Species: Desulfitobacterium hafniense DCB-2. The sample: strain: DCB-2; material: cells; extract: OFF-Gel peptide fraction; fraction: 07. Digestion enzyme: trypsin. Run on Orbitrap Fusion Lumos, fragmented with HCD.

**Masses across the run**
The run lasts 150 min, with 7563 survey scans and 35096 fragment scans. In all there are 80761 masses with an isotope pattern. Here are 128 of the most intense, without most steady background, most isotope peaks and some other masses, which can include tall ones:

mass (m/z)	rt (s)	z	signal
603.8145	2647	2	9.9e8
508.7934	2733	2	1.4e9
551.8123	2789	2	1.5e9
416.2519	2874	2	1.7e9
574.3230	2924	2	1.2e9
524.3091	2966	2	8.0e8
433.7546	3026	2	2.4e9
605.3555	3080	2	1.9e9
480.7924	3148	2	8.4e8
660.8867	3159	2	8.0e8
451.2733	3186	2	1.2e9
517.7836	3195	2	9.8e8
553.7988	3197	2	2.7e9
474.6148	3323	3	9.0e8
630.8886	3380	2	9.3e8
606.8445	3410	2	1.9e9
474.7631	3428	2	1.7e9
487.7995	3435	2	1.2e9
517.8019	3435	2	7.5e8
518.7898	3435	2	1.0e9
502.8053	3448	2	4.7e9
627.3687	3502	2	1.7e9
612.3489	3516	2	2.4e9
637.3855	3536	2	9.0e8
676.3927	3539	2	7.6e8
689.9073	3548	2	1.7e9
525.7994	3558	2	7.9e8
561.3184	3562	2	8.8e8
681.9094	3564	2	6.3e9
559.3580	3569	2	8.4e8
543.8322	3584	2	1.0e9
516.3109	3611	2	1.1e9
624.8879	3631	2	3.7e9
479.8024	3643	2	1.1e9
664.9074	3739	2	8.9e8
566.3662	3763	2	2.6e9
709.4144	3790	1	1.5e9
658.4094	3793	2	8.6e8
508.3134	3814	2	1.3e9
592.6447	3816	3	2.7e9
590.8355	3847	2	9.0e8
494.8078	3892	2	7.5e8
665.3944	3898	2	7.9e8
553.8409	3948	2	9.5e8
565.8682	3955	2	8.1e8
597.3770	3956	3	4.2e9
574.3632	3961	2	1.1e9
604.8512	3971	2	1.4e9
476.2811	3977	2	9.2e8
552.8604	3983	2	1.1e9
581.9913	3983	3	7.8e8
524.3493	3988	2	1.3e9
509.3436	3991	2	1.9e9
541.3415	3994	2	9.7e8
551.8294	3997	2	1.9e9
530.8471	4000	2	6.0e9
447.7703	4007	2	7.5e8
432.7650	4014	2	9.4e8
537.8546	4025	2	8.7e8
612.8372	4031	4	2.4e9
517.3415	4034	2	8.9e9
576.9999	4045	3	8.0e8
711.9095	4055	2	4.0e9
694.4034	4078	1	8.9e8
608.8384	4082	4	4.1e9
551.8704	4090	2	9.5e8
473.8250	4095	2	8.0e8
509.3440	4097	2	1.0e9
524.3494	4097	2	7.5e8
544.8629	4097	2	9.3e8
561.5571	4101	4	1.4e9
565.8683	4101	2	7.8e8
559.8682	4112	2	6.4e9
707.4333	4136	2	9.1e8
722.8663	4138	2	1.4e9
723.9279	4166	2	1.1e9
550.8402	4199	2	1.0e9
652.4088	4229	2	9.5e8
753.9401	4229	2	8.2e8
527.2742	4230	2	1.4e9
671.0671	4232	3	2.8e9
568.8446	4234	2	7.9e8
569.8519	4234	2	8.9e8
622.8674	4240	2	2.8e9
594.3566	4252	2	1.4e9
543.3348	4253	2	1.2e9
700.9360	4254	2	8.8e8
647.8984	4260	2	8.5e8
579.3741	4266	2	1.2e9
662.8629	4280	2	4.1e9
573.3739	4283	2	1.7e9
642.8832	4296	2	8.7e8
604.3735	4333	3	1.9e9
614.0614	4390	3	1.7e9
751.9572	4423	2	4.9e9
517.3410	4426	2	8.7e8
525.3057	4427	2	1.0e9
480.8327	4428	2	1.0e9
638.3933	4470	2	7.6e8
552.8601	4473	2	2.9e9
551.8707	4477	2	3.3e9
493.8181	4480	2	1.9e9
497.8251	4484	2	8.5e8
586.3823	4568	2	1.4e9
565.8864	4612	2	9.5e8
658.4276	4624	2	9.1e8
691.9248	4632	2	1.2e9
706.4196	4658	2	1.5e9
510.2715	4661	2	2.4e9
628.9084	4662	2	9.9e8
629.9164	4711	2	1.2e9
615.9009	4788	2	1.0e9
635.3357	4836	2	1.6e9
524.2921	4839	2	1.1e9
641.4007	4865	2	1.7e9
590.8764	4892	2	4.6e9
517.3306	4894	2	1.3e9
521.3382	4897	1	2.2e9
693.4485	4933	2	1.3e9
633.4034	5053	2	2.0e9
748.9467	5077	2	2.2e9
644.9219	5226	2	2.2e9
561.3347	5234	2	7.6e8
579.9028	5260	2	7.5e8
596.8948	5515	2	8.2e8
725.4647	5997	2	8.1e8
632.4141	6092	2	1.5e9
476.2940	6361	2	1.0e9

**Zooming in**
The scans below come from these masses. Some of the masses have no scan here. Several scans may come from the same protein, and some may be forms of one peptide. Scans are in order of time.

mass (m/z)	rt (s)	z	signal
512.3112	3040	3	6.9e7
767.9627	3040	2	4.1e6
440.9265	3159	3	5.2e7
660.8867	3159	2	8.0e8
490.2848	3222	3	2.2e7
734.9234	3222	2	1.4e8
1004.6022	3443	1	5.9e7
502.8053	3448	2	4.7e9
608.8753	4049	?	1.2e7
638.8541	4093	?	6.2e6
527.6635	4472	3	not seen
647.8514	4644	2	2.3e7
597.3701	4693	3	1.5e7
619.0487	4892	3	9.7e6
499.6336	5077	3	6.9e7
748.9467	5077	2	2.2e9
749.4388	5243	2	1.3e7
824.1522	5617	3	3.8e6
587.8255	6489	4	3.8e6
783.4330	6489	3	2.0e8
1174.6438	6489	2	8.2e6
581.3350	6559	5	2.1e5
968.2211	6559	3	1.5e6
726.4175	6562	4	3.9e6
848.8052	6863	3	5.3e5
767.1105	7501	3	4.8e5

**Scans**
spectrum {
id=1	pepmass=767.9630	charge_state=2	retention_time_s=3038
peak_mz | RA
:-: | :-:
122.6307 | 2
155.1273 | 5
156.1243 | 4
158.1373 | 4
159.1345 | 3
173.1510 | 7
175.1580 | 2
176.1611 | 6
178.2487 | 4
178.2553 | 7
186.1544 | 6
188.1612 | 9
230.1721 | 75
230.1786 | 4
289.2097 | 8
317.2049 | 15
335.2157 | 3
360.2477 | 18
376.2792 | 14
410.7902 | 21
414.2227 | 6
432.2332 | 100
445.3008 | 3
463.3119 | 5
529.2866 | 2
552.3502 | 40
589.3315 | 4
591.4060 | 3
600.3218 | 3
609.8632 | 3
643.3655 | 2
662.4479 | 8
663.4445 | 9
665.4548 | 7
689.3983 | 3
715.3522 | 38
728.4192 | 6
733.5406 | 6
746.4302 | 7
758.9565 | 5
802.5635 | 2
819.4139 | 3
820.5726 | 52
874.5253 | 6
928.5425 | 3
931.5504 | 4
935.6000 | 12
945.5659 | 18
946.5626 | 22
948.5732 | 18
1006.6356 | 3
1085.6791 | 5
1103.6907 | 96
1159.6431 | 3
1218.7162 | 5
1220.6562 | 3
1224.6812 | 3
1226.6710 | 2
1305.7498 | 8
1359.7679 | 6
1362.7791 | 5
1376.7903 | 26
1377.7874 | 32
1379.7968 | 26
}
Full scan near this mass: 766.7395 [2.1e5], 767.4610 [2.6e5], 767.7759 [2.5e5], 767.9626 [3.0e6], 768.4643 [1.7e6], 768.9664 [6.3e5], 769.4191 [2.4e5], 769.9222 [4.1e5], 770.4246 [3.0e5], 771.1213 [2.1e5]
Assignment: [TMT6plex]-SDPADSK[TMT6plex]K[TMT6plex], confident, 99%
From: Putative cell wall binding repeat 2-containing protein (Dhaf_4483, B8FWI6)
Fragment annotation: 230.17 -> intact tag; 289.21 -> a1; 317.20 -> b1; 376.28 -> y1; 414.22 -> b2-H2O; 432.23 -> b2; 445.30 -> internal-SK[TMT6plex]; 529.29 -> b3; 552.35 -> y6(2+); 600.32 -> b4; 609.86 -> y7(2+); 715.35 -> b5; 728.42 -> internal-PADSK[TMT6plex]; 733.54 -> y2; 758.96 -> precursor-H2O(2+); 802.56 -> y3-H2O; 820.57 -> y3; 935.60 -> y4; 1006.64 -> y5; 1085.68 -> y6-H2O; 1103.69 -> y6; 1159.64 -> b7; 1218.72 -> y7

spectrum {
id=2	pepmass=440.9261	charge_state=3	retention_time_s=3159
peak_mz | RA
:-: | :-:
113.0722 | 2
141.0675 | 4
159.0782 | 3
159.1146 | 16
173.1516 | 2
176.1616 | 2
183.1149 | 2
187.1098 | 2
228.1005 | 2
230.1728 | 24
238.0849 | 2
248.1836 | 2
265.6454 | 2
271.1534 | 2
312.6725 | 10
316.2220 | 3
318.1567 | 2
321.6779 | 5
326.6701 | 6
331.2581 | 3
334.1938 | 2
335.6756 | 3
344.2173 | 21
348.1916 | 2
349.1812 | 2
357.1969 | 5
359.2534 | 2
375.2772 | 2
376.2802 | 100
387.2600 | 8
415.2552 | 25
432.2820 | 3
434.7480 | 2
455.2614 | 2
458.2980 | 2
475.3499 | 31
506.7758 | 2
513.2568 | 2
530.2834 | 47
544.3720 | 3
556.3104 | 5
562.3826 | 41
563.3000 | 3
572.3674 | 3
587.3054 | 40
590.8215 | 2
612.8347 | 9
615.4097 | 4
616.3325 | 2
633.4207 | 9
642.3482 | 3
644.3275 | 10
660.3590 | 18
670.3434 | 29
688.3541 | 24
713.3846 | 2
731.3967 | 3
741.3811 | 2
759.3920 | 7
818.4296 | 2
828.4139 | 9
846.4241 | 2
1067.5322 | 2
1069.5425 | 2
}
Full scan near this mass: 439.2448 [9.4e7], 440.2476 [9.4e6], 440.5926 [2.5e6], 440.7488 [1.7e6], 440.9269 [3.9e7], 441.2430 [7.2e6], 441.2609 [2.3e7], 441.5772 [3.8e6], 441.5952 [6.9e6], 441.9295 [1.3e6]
Assignment: [TMT6plex]-NADGTASVK[TMT6plex], confident, 99%
From: Putative cell wall binding repeat 2-containing protein (Dhaf_4483, B8FWI6)
Fragment annotation: 141.07 -> internal-GT-H2O; 159.08 -> internal-GT; 159.11 -> internal-SV-CO; 187.11 -> internal-SV; 230.17 -> intact tag; 316.22 -> a1; 344.22 -> b1; 359.25 -> y1-NH3; 376.28 -> y1; 387.26 -> a2; 415.26 -> b2; 475.35 -> y2; 513.26 -> b3-NH3; 530.28 -> b3; 544.37 -> y3-H2O; 562.38 -> y3; 587.31 -> b4; 615.41 -> y4-H2O; 633.42 -> y4; 660.36 -> a5; 670.34 -> b5-H2O; 688.35 -> b5; 731.40 -> a6; 741.38 -> b6-H2O; 759.39 -> b6; 818.43 -> a7; 828.41 -> b7-H2O; 846.42 -> b7

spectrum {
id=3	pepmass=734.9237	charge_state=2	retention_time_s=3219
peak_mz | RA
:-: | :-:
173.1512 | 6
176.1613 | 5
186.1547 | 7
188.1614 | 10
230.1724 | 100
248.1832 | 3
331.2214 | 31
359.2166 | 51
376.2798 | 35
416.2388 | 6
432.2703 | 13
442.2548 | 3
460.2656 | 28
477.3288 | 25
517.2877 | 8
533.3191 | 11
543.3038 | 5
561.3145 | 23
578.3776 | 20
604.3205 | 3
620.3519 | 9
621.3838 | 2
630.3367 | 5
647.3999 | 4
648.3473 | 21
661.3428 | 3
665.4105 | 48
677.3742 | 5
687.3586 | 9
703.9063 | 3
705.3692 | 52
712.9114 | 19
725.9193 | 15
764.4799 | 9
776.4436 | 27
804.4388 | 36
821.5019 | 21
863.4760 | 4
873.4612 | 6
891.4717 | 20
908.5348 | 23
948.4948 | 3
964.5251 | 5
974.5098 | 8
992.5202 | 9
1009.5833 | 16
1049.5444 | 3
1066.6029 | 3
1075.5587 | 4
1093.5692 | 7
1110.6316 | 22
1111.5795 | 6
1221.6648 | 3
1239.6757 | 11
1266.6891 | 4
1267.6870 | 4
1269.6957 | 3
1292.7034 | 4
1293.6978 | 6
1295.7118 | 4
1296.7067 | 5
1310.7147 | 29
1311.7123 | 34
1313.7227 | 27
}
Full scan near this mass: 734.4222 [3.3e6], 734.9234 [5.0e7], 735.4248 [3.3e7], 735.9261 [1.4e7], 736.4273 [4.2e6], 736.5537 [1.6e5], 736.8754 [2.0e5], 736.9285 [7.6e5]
Assignment: [TMT6plex]-ETTSGVSTTK[TMT6plex], confident, 99%
From: Putative cell wall binding repeat 2-containing protein (Dhaf_4483, B8FWI6)
Fragment annotation: 230.17 -> intact tag; 331.22 -> a1; 359.22 -> b1; 376.28 -> y1; 432.27 -> a2; 442.25 -> b2-H2O; 460.27 -> b2; 477.33 -> y2; 533.32 -> a3; 543.30 -> b3-H2O; 561.31 -> b3; 578.38 -> y3; 620.35 -> a4; 630.34 -> b4-H2O; 647.40 -> y4-H2O; 648.35 -> b4; 665.41 -> y4; 677.37 -> a5; 687.36 -> b5-H2O; 705.37 -> b5; 725.92 -> precursor-H2O(2+); 764.48 -> y5; 776.44 -> a6; 804.44 -> b6; 821.50 -> y6; 863.48 -> a7; 873.46 -> b7-H2O; 891.47 -> b7; 908.53 -> y7; 964.53 -> a8; 974.51 -> b8-H2O; 992.52 -> b8; 1009.58 -> y8; 1075.56 -> b9-H2O; 1093.57 -> b9; 1110.63 -> y9

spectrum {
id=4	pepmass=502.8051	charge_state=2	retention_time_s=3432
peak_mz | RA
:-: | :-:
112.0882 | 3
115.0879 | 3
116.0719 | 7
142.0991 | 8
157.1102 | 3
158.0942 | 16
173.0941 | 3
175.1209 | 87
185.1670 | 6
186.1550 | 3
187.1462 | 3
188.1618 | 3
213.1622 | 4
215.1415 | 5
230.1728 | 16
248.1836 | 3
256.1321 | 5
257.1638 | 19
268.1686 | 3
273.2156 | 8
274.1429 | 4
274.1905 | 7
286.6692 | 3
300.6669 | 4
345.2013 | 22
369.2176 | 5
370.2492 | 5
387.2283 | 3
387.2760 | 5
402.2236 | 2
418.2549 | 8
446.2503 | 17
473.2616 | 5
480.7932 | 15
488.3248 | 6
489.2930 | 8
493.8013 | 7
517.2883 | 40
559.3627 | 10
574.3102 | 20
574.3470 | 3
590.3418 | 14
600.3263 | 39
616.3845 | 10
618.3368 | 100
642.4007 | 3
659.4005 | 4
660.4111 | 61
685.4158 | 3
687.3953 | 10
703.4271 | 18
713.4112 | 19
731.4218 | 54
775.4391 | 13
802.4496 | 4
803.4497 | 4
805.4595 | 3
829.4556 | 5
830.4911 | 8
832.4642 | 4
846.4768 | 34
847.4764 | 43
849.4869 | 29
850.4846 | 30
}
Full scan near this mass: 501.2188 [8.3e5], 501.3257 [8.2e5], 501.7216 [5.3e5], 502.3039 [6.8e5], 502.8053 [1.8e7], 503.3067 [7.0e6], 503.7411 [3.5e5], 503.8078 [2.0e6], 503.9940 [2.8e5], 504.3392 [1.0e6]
Assignment: [TMT6plex]-DTATLVR, confident, 99%
From: Putative cell wall binding repeat 2-containing protein (Dhaf_4483, B8FWI6)
Fragment annotation: 112.09 -> imm(R-NH3); 157.11 -> y1-H2O; 158.09 -> y1-NH3; 173.09 -> internal-TA; 175.12 -> y1; 185.17 -> internal-LV-CO; 187.15 -> internal-TL-CO; 213.16 -> internal-LV; 215.14 -> internal-TL; 230.17 -> intact tag; 256.13 -> internal-TAT-H2O; 257.16 -> y2-NH3; 274.14 -> internal-TAT; 274.19 -> y2; 345.20 -> b1; 370.25 -> y3-NH3; 387.23 -> internal-TATL; 387.28 -> y3; 418.25 -> a2; 446.25 -> b2; 488.32 -> y4; 489.29 -> a3; 493.80 -> precursor-H2O(2+); 517.29 -> b3; 559.36 -> y5; 590.34 -> a4; 600.33 -> b4-H2O; 618.34 -> b4; 642.40 -> y6-H2O; 660.41 -> y6; 703.43 -> a5; 713.41 -> b5-H2O; 731.42 -> b5; 830.49 -> b6

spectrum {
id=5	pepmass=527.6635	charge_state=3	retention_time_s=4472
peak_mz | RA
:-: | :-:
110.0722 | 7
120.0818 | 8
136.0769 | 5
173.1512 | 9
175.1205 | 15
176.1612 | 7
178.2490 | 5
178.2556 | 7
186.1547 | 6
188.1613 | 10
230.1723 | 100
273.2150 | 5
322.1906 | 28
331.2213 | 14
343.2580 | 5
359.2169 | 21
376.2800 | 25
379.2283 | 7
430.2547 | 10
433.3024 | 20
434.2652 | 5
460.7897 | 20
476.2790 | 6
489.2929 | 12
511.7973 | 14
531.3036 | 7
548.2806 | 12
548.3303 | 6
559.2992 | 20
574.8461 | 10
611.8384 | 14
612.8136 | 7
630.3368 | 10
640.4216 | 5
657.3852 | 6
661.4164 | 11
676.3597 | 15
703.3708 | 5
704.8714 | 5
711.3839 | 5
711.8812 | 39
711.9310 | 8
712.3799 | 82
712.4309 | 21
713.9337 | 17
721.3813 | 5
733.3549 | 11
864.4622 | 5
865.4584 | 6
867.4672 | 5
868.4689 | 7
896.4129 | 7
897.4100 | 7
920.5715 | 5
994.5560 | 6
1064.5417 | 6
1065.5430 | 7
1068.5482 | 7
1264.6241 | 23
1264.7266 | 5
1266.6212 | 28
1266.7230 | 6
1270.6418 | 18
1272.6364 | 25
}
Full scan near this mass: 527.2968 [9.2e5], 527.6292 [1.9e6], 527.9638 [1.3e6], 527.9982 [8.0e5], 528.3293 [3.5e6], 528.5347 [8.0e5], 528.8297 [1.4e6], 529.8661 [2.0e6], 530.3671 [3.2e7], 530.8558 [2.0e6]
Assignment: [TMT6plex]-K[TMT6plex]FADLDGK[TMT6plex], probable, 85%
From: Putative cell wall binding repeat 2-containing protein (Dhaf_4483, B8FWI6)
Fragment annotation: 120.08 -> imm(F); 230.17 -> intact tag; 376.28 -> y1; 433.30 -> y2; 460.79 -> b4(2+); 531.30 -> y3-NH3; 548.33 -> y3; 574.85 -> b6(2+); 661.42 -> y4; 920.57 -> b4; 994.56 -> y7

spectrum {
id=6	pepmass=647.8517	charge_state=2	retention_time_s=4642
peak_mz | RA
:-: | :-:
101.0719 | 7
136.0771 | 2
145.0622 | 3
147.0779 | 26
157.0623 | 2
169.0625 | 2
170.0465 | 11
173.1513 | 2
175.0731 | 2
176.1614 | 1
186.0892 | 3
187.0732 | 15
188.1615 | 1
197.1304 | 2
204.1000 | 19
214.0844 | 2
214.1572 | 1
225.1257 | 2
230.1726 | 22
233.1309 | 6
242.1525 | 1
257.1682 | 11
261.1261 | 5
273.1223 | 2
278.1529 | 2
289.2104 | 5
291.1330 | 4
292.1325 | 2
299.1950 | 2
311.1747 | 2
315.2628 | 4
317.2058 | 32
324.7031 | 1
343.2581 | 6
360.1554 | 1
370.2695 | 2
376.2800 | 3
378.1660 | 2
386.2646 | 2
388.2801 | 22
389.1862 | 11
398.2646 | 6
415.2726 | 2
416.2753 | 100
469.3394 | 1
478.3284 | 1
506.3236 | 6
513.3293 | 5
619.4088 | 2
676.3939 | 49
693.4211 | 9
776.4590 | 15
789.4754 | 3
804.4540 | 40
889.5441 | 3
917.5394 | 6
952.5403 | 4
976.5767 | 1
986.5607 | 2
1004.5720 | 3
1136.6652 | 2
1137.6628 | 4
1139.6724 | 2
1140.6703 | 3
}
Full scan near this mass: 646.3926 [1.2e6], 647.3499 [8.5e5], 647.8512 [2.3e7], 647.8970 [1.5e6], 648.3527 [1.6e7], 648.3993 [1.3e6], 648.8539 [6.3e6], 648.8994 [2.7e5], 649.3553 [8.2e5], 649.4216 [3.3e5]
Assignment: [TMT6plex]-SVPYQLSSGQ, confident, 99%
From: Putative cell wall binding repeat 2-containing protein (Dhaf_4483, B8FWI6)
Fragment annotation: 101.07 -> imm(Q); 136.08 -> imm(Y); 145.06 -> internal-SG; 147.08 -> y1; 157.06 -> internal-SS-H2O; 175.07 -> internal-SS; 186.09 -> y2-H2O; 187.07 -> y2-NH3; 197.13 -> internal-VP; 204.10 -> y2; 214.16 -> internal-QL-CO; 230.17 -> intact tag; 233.13 -> internal-PY-CO; 242.15 -> internal-QL; 261.13 -> internal-PY; 273.12 -> y3-H2O; 289.21 -> a1; 291.13 -> y3; 292.13 -> internal-YQ; 317.21 -> b1; 360.16 -> y4-H2O; 378.17 -> y4; 388.28 -> a2; 389.19 -> internal-PYQ; 398.26 -> b2-H2O; 416.28 -> b2; 513.33 -> b3; 676.39 -> b4; 776.46 -> a5; 804.45 -> b5; 889.54 -> a6; 917.54 -> b6; 976.58 -> a7; 986.56 -> b7-H2O; 1004.57 -> b7

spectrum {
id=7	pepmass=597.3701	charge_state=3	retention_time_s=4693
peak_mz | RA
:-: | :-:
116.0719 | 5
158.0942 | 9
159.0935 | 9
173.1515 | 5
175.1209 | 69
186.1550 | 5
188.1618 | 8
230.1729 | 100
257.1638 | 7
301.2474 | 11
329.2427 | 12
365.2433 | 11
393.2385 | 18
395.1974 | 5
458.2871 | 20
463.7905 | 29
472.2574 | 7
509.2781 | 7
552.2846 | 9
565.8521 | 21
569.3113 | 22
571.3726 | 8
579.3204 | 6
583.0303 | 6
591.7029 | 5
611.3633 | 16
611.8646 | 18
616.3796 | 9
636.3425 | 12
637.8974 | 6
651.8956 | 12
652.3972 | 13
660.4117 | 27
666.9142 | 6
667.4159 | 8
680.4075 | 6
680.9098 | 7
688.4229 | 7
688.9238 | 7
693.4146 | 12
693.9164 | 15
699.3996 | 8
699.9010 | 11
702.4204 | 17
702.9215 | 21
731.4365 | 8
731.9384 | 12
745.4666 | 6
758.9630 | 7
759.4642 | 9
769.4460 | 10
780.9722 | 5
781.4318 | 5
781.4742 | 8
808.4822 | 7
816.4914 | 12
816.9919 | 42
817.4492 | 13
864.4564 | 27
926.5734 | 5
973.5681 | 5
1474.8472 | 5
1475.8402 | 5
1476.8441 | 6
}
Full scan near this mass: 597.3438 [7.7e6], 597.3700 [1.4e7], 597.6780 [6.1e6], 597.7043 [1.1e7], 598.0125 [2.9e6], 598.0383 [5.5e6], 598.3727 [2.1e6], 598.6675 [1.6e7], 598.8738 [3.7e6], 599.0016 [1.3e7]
Assignment: [TMT6plex]-VEISK[TMT6plex]DTATLVR, confident, 99%
From: Putative cell wall binding repeat 2-containing protein (Dhaf_4483, B8FWI6)
Fragment annotation: 158.09 -> y1-NH3; 175.12 -> y1; 230.17 -> intact tag; 257.16 -> y2-NH3; 301.25 -> a1; 329.24 -> b1; 458.29 -> b2; 565.85 -> b6(2+); 571.37 -> b3; 616.38 -> b7(2+); 651.90 -> b8(2+); 652.40 -> b8(2+) M+1; 660.41 -> y6; 666.91 -> y10(2+); 667.42 -> y10(2+) M+1; 693.41 -> b9-H2O(2+); 693.92 -> b9-H2O(2+) M+1; 702.42 -> b9(2+); 702.92 -> b9(2+) M+1; 731.44 -> y11(2+); 731.94 -> y11(2+) M+1; 758.96 -> b10(2+); 759.46 -> b10(2+) M+1

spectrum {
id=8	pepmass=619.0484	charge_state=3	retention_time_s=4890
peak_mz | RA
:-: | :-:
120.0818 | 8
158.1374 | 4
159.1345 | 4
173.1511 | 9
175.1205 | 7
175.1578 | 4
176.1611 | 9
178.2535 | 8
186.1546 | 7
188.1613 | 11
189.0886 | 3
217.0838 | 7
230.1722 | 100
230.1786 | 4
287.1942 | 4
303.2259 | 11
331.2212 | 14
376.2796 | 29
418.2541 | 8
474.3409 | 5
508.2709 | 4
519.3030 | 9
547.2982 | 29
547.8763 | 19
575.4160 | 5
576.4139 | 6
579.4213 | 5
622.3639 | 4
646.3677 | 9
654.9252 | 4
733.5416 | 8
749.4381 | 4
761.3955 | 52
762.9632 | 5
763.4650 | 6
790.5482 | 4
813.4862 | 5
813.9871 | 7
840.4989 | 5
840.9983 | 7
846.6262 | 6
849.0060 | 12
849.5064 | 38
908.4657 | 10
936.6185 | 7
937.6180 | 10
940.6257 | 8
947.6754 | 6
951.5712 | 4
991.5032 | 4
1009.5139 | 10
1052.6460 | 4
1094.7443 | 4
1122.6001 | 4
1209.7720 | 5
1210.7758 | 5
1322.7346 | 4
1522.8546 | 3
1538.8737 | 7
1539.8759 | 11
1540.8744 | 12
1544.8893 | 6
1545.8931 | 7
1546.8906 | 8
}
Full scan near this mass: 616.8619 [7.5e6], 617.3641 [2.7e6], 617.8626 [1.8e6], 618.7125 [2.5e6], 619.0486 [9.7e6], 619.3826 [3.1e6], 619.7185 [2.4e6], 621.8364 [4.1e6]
Assignment: [TMT6plex]-TSQ[Deamidated]VDFTLK[TMT6plex]K[TMT6plex], confident, 99%
From: Putative cell wall binding repeat 2-containing protein (Dhaf_4483, B8FWI6)
Fragment annotation: 120.08 -> imm(F); 230.17 -> intact tag; 303.23 -> a1; 331.22 -> b1; 376.28 -> y1; 418.25 -> b2; 474.34 -> y4(2+); 519.30 -> a3; 547.30 -> b3; 547.88 -> y5(2+); 646.37 -> b4; 654.93 -> y7(2+); 733.54 -> y2; 761.40 -> b5; 762.96 -> y9(2+); 763.47 -> y9(2+) M+1; 846.63 -> y3; 908.47 -> b6; 947.68 -> y4; 991.50 -> b7-H2O; 1009.51 -> b7; 1094.74 -> y5; 1122.60 -> b8; 1209.77 -> y6; 1210.78 -> y6 M+1

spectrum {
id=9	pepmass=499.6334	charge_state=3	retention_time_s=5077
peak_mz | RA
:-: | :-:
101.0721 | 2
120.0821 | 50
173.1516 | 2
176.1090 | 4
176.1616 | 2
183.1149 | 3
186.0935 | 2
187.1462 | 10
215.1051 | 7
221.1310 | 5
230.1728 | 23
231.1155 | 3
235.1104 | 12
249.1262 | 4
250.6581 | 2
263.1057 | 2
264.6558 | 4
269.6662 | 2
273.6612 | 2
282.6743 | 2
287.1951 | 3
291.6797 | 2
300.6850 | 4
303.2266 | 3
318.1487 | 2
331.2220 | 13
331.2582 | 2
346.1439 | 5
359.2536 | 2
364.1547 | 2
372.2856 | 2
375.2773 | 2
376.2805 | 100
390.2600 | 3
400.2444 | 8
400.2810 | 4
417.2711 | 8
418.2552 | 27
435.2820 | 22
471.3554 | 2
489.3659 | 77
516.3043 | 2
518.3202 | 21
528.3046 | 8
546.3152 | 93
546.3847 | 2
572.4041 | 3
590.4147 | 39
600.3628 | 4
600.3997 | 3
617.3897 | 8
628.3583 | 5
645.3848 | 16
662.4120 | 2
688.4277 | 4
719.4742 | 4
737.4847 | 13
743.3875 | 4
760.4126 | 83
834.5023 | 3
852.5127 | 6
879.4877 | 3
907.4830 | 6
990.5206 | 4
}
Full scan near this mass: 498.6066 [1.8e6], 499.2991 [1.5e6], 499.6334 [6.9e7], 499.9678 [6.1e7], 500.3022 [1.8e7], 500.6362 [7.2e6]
Relative to scan 8, this peptide measures about 358.25 Da lighter. Recurring here: that scan's b1, b2 and y1.
Assignment: [TMT6plex]-TSQVDFTLK[TMT6plex], confident, 99%
From: Putative cell wall binding repeat 2-containing protein (Dhaf_4483, B8FWI6)
Fragment annotation: 101.07 -> imm(Q); 120.08 -> imm(F); 215.11 -> internal-VD; 221.13 -> internal-FT-CO; 230.17 -> intact tag; 231.12 -> internal-FT-H2O; 235.11 -> internal-DF-CO; 249.13 -> internal-FT; 263.11 -> internal-DF; 287.20 -> y3-NH3(2+); 303.23 -> a1; 331.22 -> b1; 346.14 -> internal-DFT-H2O; 359.25 -> y1-NH3; 364.15 -> internal-DFT; 376.28 -> y1; 390.26 -> a2; 400.24 -> b2-H2O; 418.26 -> b2; 471.36 -> y2-H2O; 489.37 -> y2; 518.32 -> a3; 528.30 -> b3-H2O; 546.32 -> b3; 572.40 -> y3-H2O; 590.41 -> y3; 617.39 -> a4; 628.36 -> b4-NH3; 645.38 -> b4; 719.47 -> y4-H2O; 737.48 -> y4; 743.39 -> b5-NH3; 760.41 -> b5; 834.50 -> y5-H2O; 852.51 -> y5; 879.49 -> a6; 907.48 -> b6; 990.52 -> b7-H2O

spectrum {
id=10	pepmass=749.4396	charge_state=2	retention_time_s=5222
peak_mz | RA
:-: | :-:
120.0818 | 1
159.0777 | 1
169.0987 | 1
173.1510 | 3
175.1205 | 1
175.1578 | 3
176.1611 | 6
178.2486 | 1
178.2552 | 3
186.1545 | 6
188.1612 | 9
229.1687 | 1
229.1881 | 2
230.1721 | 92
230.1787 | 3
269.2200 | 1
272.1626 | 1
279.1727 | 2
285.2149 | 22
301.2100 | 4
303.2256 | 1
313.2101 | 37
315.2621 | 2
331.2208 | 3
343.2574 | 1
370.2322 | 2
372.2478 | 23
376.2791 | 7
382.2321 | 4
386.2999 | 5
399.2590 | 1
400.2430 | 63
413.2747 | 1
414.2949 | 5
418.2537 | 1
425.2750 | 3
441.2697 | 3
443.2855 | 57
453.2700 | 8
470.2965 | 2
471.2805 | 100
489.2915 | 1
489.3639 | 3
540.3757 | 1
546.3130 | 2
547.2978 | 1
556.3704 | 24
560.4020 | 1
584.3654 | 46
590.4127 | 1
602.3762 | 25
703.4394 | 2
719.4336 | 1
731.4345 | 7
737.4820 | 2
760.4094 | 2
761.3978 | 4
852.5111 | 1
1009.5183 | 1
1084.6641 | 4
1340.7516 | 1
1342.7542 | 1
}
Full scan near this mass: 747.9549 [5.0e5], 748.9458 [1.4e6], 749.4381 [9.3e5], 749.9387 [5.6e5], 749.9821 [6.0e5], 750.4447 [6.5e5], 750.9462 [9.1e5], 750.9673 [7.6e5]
Compared with scan 9, this peptide measures about 0.99 Da heavier. Recurring here: that scan's b1, b2, y1, y2, y3, y4 and y5. Shifted by that mass: that scan's b3 to 547.30, b5 to 761.40.
Assignment: [TMT6plex]-TSQ[Deamidated]VDFTLK[TMT6plex], probable, 85%
From: Putative cell wall binding repeat 2-containing protein (Dhaf_4483, B8FWI6)
Fragment annotation: 120.08 -> imm(F); 230.17 -> intact tag; 303.23 -> a1; 331.22 -> b1; 376.28 -> y1; 400.24 -> b2-H2O; 418.25 -> b2; 489.36 -> y2; 547.30 -> b3; 590.41 -> y3; 737.48 -> y4; 761.40 -> b5; 852.51 -> y5; 1009.52 -> b7

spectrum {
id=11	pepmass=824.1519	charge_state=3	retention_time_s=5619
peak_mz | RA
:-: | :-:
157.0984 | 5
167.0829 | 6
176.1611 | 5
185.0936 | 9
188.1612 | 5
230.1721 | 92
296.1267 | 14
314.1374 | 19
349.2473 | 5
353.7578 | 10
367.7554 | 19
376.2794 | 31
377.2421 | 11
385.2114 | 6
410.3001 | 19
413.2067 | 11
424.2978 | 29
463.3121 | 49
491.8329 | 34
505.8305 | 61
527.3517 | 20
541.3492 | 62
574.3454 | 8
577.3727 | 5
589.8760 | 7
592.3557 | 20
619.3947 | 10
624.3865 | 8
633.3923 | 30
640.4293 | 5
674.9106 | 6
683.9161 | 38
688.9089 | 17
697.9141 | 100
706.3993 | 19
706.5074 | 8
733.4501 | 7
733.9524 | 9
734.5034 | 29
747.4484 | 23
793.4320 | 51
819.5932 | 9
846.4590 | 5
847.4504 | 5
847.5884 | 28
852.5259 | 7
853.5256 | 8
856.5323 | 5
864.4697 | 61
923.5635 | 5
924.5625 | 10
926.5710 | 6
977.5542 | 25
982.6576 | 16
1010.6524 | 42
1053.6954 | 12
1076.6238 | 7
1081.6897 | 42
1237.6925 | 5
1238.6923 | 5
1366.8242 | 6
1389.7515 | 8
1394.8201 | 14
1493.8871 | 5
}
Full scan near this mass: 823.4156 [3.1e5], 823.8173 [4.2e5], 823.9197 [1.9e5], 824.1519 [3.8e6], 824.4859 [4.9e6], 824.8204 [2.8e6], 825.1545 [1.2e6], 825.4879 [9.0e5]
Assignment: [TMT6plex]-FK[TMT6plex]LYAPSEVIASNESK[TMT6plex], confident, 99%
From: Putative cell wall binding repeat 2-containing protein (Dhaf_4483, B8FWI6)
Fragment annotation: 157.10 -> internal-PS-CO; 167.08 -> internal-PS-H2O; 185.09 -> internal-PS; 230.17 -> intact tag; 296.13 -> internal-PSE-H2O; 314.14 -> internal-PSE; 349.25 -> a1; 367.76 -> b2(2+); 376.28 -> y1; 377.24 -> b1; 413.21 -> internal-PSEV; 424.30 -> b3(2+); 463.31 -> y2; 505.83 -> b4(2+); 541.35 -> b5(2+); 574.35 -> y3-H2O; 589.88 -> b6(2+); 592.36 -> y3; 624.39 -> b7-H2O(2+); 633.39 -> b7(2+); 688.91 -> b8-H2O(2+); 697.91 -> b8(2+); 706.40 -> y4; 706.51 -> a2; 734.50 -> b2; 747.45 -> b9(2+); 793.43 -> y5; 819.59 -> a3; 846.46 -> y6-H2O; 847.45 -> y6-NH3; 847.59 -> b3; 864.47 -> y6; 977.55 -> y7; 982.66 -> a4; 1010.65 -> b4; 1053.70 -> a5; 1076.62 -> y8; 1081.69 -> b5; 1366.82 -> a8; 1389.75 -> y11; 1394.82 -> b8; 1493.89 -> b9

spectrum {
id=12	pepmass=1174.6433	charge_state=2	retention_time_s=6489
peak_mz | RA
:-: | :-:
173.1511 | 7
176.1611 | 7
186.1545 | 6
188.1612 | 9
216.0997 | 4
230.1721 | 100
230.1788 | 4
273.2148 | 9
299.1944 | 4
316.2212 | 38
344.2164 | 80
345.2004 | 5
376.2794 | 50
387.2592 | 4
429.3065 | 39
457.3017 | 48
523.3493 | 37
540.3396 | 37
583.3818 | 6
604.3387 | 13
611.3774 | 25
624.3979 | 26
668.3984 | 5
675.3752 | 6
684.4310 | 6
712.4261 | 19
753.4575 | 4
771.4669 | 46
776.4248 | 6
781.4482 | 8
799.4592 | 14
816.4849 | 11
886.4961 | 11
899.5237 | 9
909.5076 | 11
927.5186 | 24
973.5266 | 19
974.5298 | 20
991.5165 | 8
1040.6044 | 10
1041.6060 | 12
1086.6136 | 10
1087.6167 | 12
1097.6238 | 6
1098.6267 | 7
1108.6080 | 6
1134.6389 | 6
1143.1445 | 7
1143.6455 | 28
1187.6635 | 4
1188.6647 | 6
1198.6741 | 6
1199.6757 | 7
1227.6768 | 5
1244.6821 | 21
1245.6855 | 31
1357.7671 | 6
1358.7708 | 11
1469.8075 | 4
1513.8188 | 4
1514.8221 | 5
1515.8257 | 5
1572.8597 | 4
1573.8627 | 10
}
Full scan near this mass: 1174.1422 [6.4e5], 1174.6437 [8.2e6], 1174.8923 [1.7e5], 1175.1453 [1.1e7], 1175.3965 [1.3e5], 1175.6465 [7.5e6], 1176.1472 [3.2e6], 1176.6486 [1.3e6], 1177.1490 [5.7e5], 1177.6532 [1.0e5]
Assignment: [TMT6plex]-NLM[Oxidation]ATSQIGTLSDFTFK[TMT6plex], confident, 99%
From: Putative cell wall binding repeat 2-containing protein (Dhaf_4483, B8FWI6)
Fragment annotation: 216.10 -> internal-SQ; 230.17 -> intact tag; 316.22 -> a1; 344.22 -> b1; 376.28 -> y1; 429.31 -> a2; 457.30 -> b2; 523.35 -> y2; 540.34 -> b3-CH4SO; 604.34 -> b3; 611.38 -> b4-CH4SO; 624.40 -> y3; 675.38 -> b4; 712.43 -> b5-CH4SO; 753.46 -> y4-H2O; 771.47 -> y4; 776.42 -> b5; 799.46 -> b6-CH4SO; 886.50 -> y5; 927.52 -> b7-CH4SO; 973.53 -> y6; 974.53 -> y6 M+1; 991.52 -> b7; 1040.60 -> b8-CH4SO; 1041.61 -> b8-CH4SO M+1; 1086.61 -> y7; 1087.62 -> y7 M+1; 1097.62 -> b9-CH4SO; 1098.63 -> b9-CH4SO M+1; 1187.66 -> y8; 1198.67 -> b10-CH4SO; 1199.68 -> b10-CH4SO M+1; 1244.68 -> y9; 1245.69 -> y9 M+1; 1357.77 -> y10; 1513.82 -> b13-CH4SO; 1514.82 -> b13-CH4SO M+1; 1515.83 -> b13-CH4SO M+2; 1572.86 -> y12

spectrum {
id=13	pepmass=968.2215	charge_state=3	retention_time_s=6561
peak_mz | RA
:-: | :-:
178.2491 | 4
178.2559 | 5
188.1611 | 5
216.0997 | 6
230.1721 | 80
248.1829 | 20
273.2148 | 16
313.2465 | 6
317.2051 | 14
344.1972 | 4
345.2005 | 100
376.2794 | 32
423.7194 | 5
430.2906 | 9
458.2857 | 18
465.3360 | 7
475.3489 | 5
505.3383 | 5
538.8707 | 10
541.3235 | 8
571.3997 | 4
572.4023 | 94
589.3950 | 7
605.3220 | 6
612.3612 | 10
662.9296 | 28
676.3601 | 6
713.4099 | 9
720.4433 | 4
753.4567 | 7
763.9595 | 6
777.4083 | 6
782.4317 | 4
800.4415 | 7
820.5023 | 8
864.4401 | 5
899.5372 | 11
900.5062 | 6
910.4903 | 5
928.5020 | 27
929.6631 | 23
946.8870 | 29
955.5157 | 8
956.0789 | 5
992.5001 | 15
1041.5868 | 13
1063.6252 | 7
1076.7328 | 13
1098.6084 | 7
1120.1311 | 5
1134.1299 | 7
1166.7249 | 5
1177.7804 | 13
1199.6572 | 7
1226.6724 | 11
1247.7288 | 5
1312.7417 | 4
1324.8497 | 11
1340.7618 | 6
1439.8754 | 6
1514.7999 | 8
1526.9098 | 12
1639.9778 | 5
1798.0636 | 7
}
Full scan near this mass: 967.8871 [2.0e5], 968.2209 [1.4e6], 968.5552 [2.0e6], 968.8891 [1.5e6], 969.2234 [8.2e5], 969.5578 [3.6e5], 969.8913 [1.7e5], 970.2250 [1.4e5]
Assignment: [TMT6plex]-N[Deamidated]LM[Oxidation]ATSQIGTLSDFTFK[TMT6plex]PVK[TMT6plex], confident, 99%
From: Putative cell wall binding repeat 2-containing protein (Dhaf_4483, B8FWI6)
Fragment annotation: 216.10 -> internal-SQ; 230.17 -> intact tag; 317.21 -> a1; 345.20 -> b1; 376.28 -> y1; 430.29 -> a2; 458.29 -> b2; 465.34 -> y4(2+); 475.35 -> y2; 505.34 -> internal-FK[TMT6plex]; 538.87 -> y5(2+); 541.32 -> b3-CH4SO; 572.40 -> y3; 589.40 -> y6(2+); 605.32 -> b3; 612.36 -> b4-CH4SO; 662.93 -> y7(2+); 676.36 -> b4; 713.41 -> b5-CH4SO; 720.44 -> y8(2+); 753.46 -> internal-FTFK[TMT6plex]; 763.96 -> y9(2+); 777.41 -> b5; 800.44 -> b6-CH4SO; 820.50 -> y10(2+); 864.44 -> b6; 899.54 -> y12(2+); 928.50 -> b7-CH4SO; 929.66 -> y4; 946.89 -> precursor-CH4SO(3+); 956.08 -> y13(2+); 992.50 -> b7; 1041.59 -> b8-CH4SO; 1063.63 -> y15(2+); 1076.73 -> y5; 1098.61 -> b9-CH4SO; 1177.78 -> y6; 1199.66 -> b10-CH4SO; 1312.74 -> b11-CH4SO; 1324.85 -> y7; 1439.88 -> y8; 1514.80 -> b13-CH4SO; 1526.91 -> y9; 1798.06 -> y12

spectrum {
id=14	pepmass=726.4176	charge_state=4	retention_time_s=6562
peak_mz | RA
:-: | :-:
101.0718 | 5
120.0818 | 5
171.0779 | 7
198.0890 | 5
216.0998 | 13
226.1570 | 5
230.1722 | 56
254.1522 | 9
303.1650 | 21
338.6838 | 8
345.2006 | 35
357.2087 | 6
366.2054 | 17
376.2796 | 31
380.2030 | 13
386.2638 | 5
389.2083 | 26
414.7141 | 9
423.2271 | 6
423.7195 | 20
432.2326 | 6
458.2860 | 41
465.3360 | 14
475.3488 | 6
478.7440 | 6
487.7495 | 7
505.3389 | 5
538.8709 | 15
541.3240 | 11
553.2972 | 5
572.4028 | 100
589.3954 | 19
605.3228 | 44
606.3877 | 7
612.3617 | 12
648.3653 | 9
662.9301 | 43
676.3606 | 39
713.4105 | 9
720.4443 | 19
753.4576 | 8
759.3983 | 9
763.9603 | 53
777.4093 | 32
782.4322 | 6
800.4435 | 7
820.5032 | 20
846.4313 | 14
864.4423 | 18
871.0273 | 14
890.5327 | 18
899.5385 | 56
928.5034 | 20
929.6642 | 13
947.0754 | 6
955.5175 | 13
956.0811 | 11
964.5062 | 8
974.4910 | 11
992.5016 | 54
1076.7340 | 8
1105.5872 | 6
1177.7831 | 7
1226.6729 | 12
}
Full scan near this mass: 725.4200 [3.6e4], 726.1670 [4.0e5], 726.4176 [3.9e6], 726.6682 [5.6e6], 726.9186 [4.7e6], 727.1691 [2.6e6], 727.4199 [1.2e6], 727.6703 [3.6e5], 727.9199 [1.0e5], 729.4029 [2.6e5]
The same neutral mass as scan 13, at another charge and at about the same time. Shared peaks include scan 13's y6, y6(2+), y7(2+), y8(2+), y9(2+), y10(2+), y12(2+) and y13(2+).
Assignment: [TMT6plex]-N[Deamidated]LM[Oxidation]ATSQIGTLSDFTFK[TMT6plex]PVK[TMT6plex], confident, 99%
From: Putative cell wall binding repeat 2-containing protein (Dhaf_4483, B8FWI6)
Fragment annotation: 101.07 -> imm(Q); 120.08 -> imm(F); 198.09 -> internal-SQ-H2O; 216.10 -> internal-SQ; 230.17 -> intact tag; 345.20 -> b1; 376.28 -> y1; 458.29 -> b2; 465.34 -> y4(2+); 475.35 -> y2; 505.34 -> internal-FK[TMT6plex]; 538.87 -> y5(2+); 541.32 -> b3-CH4SO; 572.40 -> y3; 589.40 -> y6(2+); 605.32 -> b3; 606.39 -> internal-TFK[TMT6plex]; 612.36 -> b4-CH4SO; 648.37 -> a4; 662.93 -> y7(2+); 676.36 -> b4; 713.41 -> b5-CH4SO; 720.44 -> y8(2+); 753.46 -> internal-FTFK[TMT6plex]; 759.40 -> b5-H2O; 763.96 -> y9(2+); 777.41 -> b5; 800.44 -> b6-CH4SO; 820.50 -> y10(2+); 846.43 -> b6-H2O; 864.44 -> b6; 871.03 -> y11(2+); 890.53 -> y12-H2O(2+); 899.54 -> y12(2+); 928.50 -> b7-CH4SO; 929.66 -> y4; 947.08 -> y13-H2O(2+); 956.08 -> y13(2+); 964.51 -> a7; 974.49 -> b7-H2O; 992.50 -> b7; 1076.73 -> y5; 1105.59 -> b8; 1177.78 -> y6

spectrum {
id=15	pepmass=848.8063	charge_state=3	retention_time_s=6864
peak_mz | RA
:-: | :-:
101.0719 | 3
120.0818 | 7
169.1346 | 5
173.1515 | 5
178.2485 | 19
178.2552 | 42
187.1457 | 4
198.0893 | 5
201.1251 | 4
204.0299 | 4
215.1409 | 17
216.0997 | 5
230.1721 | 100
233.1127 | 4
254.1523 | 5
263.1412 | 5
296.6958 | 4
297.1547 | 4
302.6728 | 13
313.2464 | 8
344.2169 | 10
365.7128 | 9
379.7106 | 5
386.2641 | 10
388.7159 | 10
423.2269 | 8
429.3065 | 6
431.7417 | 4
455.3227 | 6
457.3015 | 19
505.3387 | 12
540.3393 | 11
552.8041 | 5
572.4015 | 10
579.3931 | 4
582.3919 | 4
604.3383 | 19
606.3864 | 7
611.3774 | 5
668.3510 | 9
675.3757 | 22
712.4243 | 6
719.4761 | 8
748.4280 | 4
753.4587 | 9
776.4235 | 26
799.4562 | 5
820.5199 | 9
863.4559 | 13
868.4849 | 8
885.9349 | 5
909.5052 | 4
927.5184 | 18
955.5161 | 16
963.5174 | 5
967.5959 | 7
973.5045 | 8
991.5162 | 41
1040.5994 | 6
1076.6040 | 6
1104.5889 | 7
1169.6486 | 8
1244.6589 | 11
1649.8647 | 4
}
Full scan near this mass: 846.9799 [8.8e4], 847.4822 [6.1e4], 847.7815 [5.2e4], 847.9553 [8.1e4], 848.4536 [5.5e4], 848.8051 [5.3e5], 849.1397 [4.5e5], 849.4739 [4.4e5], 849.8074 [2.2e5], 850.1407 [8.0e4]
Relative to scan 12, the neutral mass is about 196.13 Da heavier. Shared peaks include that scan's b1, b2, b3, b4, b5 and b7. Moved by the same mass: that scan's y1 to 572.40 (y3 here), y2 to 719.48 (y4 here), y3 to 820.52 (y5 here), y4 to 967.60 (y6 here), y6 to 1169.65 (y8 here).
Assignment: [TMT6plex]-NLM[Oxidation]ATSQIGTLSDFTFK[TMT6plex]PV, confident, 99%
From: Putative cell wall binding repeat 2-containing protein (Dhaf_4483, B8FWI6)
Fragment annotation: 101.07 -> imm(Q); 120.08 -> imm(F); 215.14 -> y2; 230.17 -> intact tag; 344.22 -> b1; 429.31 -> a2; 457.30 -> b2; 540.34 -> b3-CH4SO; 572.40 -> y3; 604.34 -> b3; 606.39 -> internal-TFK[TMT6plex]; 611.38 -> b4-CH4SO; 675.38 -> b4; 712.42 -> b5-CH4SO; 719.48 -> y4; 748.43 -> a5; 753.46 -> internal-FTFK[TMT6plex]; 776.42 -> b5; 799.46 -> b6-CH4SO; 820.52 -> y5; 863.46 -> b6; 927.52 -> b7-CH4SO; 963.52 -> a7; 967.60 -> y6; 973.50 -> b7-H2O; 991.52 -> b7; 1040.60 -> b8-CH4SO; 1169.65 -> y8; 1244.66 -> b10-H2O

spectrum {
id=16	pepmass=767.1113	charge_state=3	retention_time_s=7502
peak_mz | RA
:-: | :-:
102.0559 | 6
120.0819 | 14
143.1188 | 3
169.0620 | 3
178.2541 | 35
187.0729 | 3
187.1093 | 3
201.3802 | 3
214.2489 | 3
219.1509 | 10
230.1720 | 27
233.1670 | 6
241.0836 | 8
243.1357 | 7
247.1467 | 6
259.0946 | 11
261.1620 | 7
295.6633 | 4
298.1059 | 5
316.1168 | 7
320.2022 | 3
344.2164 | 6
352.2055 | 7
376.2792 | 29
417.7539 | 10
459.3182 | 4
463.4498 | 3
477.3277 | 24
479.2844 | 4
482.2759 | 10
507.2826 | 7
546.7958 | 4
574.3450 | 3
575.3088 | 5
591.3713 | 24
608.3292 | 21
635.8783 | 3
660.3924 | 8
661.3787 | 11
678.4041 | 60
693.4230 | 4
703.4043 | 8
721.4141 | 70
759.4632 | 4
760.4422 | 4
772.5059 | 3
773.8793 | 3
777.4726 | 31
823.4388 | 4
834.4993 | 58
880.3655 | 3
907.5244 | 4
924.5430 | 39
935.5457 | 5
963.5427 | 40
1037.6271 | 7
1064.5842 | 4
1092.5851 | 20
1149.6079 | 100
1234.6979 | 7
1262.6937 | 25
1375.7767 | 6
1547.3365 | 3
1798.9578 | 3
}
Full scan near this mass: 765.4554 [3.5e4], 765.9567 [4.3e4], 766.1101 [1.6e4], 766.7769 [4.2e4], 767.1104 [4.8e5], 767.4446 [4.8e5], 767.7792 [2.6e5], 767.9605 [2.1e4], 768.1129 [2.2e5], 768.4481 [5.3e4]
Assignment: [TMT6plex]-NYTLLEEGLIFVSNTK[TMT6plex], confident, 99%
From: Putative cell wall binding repeat 2-containing protein (Dhaf_4483, B8FWI6)
Fragment annotation: 102.06 -> imm(E); 120.08 -> imm(F); 169.06 -> internal-EG-H2O; 187.07 -> internal-EG; 187.11 -> internal-VS; 219.15 -> internal-FV-CO; 230.17 -> intact tag; 233.17 -> internal-IF-CO; 241.08 -> internal-EE-H2O; 243.14 -> internal-LE; 247.15 -> internal-FV; 259.09 -> internal-EE; 261.16 -> internal-IF; 298.11 -> internal-EEG-H2O; 316.12 -> internal-EEG; 344.22 -> b1; 376.28 -> y1; 459.32 -> y2-H2O; 477.33 -> y2; 479.28 -> a2; 507.28 -> b2; 574.35 -> y3-NH3; 591.37 -> y3; 608.33 -> b3; 660.39 -> y4-H2O; 661.38 -> y4-NH3; 678.40 -> y4; 693.42 -> a4; 703.40 -> b4-H2O; 721.41 -> b4; 759.46 -> y5-H2O; 760.44 -> y5-NH3; 777.47 -> y5; 834.50 -> b5; 907.52 -> y6-NH3; 924.54 -> y6; 935.55 -> a6; 963.54 -> b6; 1037.63 -> y7; 1064.58 -> a7; 1092.59 -> b7; 1149.61 -> b8; 1234.70 -> a9; 1262.69 -> b9; 1375.78 -> b10

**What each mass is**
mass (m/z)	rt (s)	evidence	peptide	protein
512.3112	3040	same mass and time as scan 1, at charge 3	[TMT6plex]-SDPADSK[TMT6plex]K[TMT6plex]	Putative cell wall binding repeat 2-containing protein (B8FWI6)
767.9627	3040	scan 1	[TMT6plex]-SDPADSK[TMT6plex]K[TMT6plex]	Putative cell wall binding repeat 2-containing protein (B8FWI6)
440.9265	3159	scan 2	[TMT6plex]-NADGTASVK[TMT6plex]	Putative cell wall binding repeat 2-containing protein (B8FWI6)
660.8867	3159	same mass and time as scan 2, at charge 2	[TMT6plex]-NADGTASVK[TMT6plex]	Putative cell wall binding repeat 2-containing protein (B8FWI6)
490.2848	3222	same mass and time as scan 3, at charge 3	[TMT6plex]-ETTSGVSTTK[TMT6plex]	Putative cell wall binding repeat 2-containing protein (B8FWI6)
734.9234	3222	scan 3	[TMT6plex]-ETTSGVSTTK[TMT6plex]	Putative cell wall binding repeat 2-containing protein (B8FWI6)
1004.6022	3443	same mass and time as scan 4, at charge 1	[TMT6plex]-DTATLVR	Putative cell wall binding repeat 2-containing protein (B8FWI6)
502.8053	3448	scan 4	[TMT6plex]-DTATLVR	Putative cell wall binding repeat 2-containing protein (B8FWI6)
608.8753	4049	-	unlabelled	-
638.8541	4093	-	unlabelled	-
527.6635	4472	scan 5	[TMT6plex]-K[TMT6plex]FADLDGK[TMT6plex]	Putative cell wall binding repeat 2-containing protein (B8FWI6)
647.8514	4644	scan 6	[TMT6plex]-SVPYQLSSGQ	Putative cell wall binding repeat 2-containing protein (B8FWI6)
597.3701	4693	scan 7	[TMT6plex]-VEISK[TMT6plex]DTATLVR	Putative cell wall binding repeat 2-containing protein (B8FWI6)
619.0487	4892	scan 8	[TMT6plex]-TSQ[Deamidated]VDFTLK[TMT6plex]K[TMT6plex]	Putative cell wall binding repeat 2-containing protein (B8FWI6)
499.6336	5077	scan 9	[TMT6plex]-TSQVDFTLK[TMT6plex]	Putative cell wall binding repeat 2-containing protein (B8FWI6)
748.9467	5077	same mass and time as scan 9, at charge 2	[TMT6plex]-TSQVDFTLK[TMT6plex]	Putative cell wall binding repeat 2-containing protein (B8FWI6)
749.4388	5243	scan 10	[TMT6plex]-TSQ[Deamidated]VDFTLK[TMT6plex]	Putative cell wall binding repeat 2-containing protein (B8FWI6)
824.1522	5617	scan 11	[TMT6plex]-FK[TMT6plex]LYAPSEVIASNESK[TMT6plex]	Putative cell wall binding repeat 2-containing protein (B8FWI6)
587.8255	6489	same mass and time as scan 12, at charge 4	[TMT6plex]-NLM[Oxidation]ATSQIGTLSDFTFK[TMT6plex]	Putative cell wall binding repeat 2-containing protein (B8FWI6)
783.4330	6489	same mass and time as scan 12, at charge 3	[TMT6plex]-NLM[Oxidation]ATSQIGTLSDFTFK[TMT6plex]	Putative cell wall binding repeat 2-containing protein (B8FWI6)
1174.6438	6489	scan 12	[TMT6plex]-NLM[Oxidation]ATSQIGTLSDFTFK[TMT6plex]	Putative cell wall binding repeat 2-containing protein (B8FWI6)
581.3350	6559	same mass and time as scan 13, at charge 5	[TMT6plex]-N[Deamidated]LM[Oxidation]ATSQIGTLSDFTFK[TMT6plex]PVK[TMT6plex]	Putative cell wall binding repeat 2-containing protein (B8FWI6)
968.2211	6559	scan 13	[TMT6plex]-N[Deamidated]LM[Oxidation]ATSQIGTLSDFTFK[TMT6plex]PVK[TMT6plex]	Putative cell wall binding repeat 2-containing protein (B8FWI6)
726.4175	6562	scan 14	[TMT6plex]-N[Deamidated]LM[Oxidation]ATSQIGTLSDFTFK[TMT6plex]PVK[TMT6plex]	Putative cell wall binding repeat 2-containing protein (B8FWI6)
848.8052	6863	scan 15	[TMT6plex]-NLM[Oxidation]ATSQIGTLSDFTFK[TMT6plex]PV	Putative cell wall binding repeat 2-containing protein (B8FWI6)
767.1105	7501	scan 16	[TMT6plex]-NYTLLEEGLIFVSNTK[TMT6plex]	Putative cell wall binding repeat 2-containing protein (B8FWI6)

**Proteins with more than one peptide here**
- Scans 1, 2, 3, 4, 5, 6, 7, 8, 9, 10, 11, 12, 13, 14, 15 and 16: 14 peptides of Putative cell wall binding repeat 2-containing protein (Dhaf_4483, B8FWI6). These scans cover residues 484-513, 541-556, 577-584, 613-622, 629-644 and 660-698 of its 1135 residues.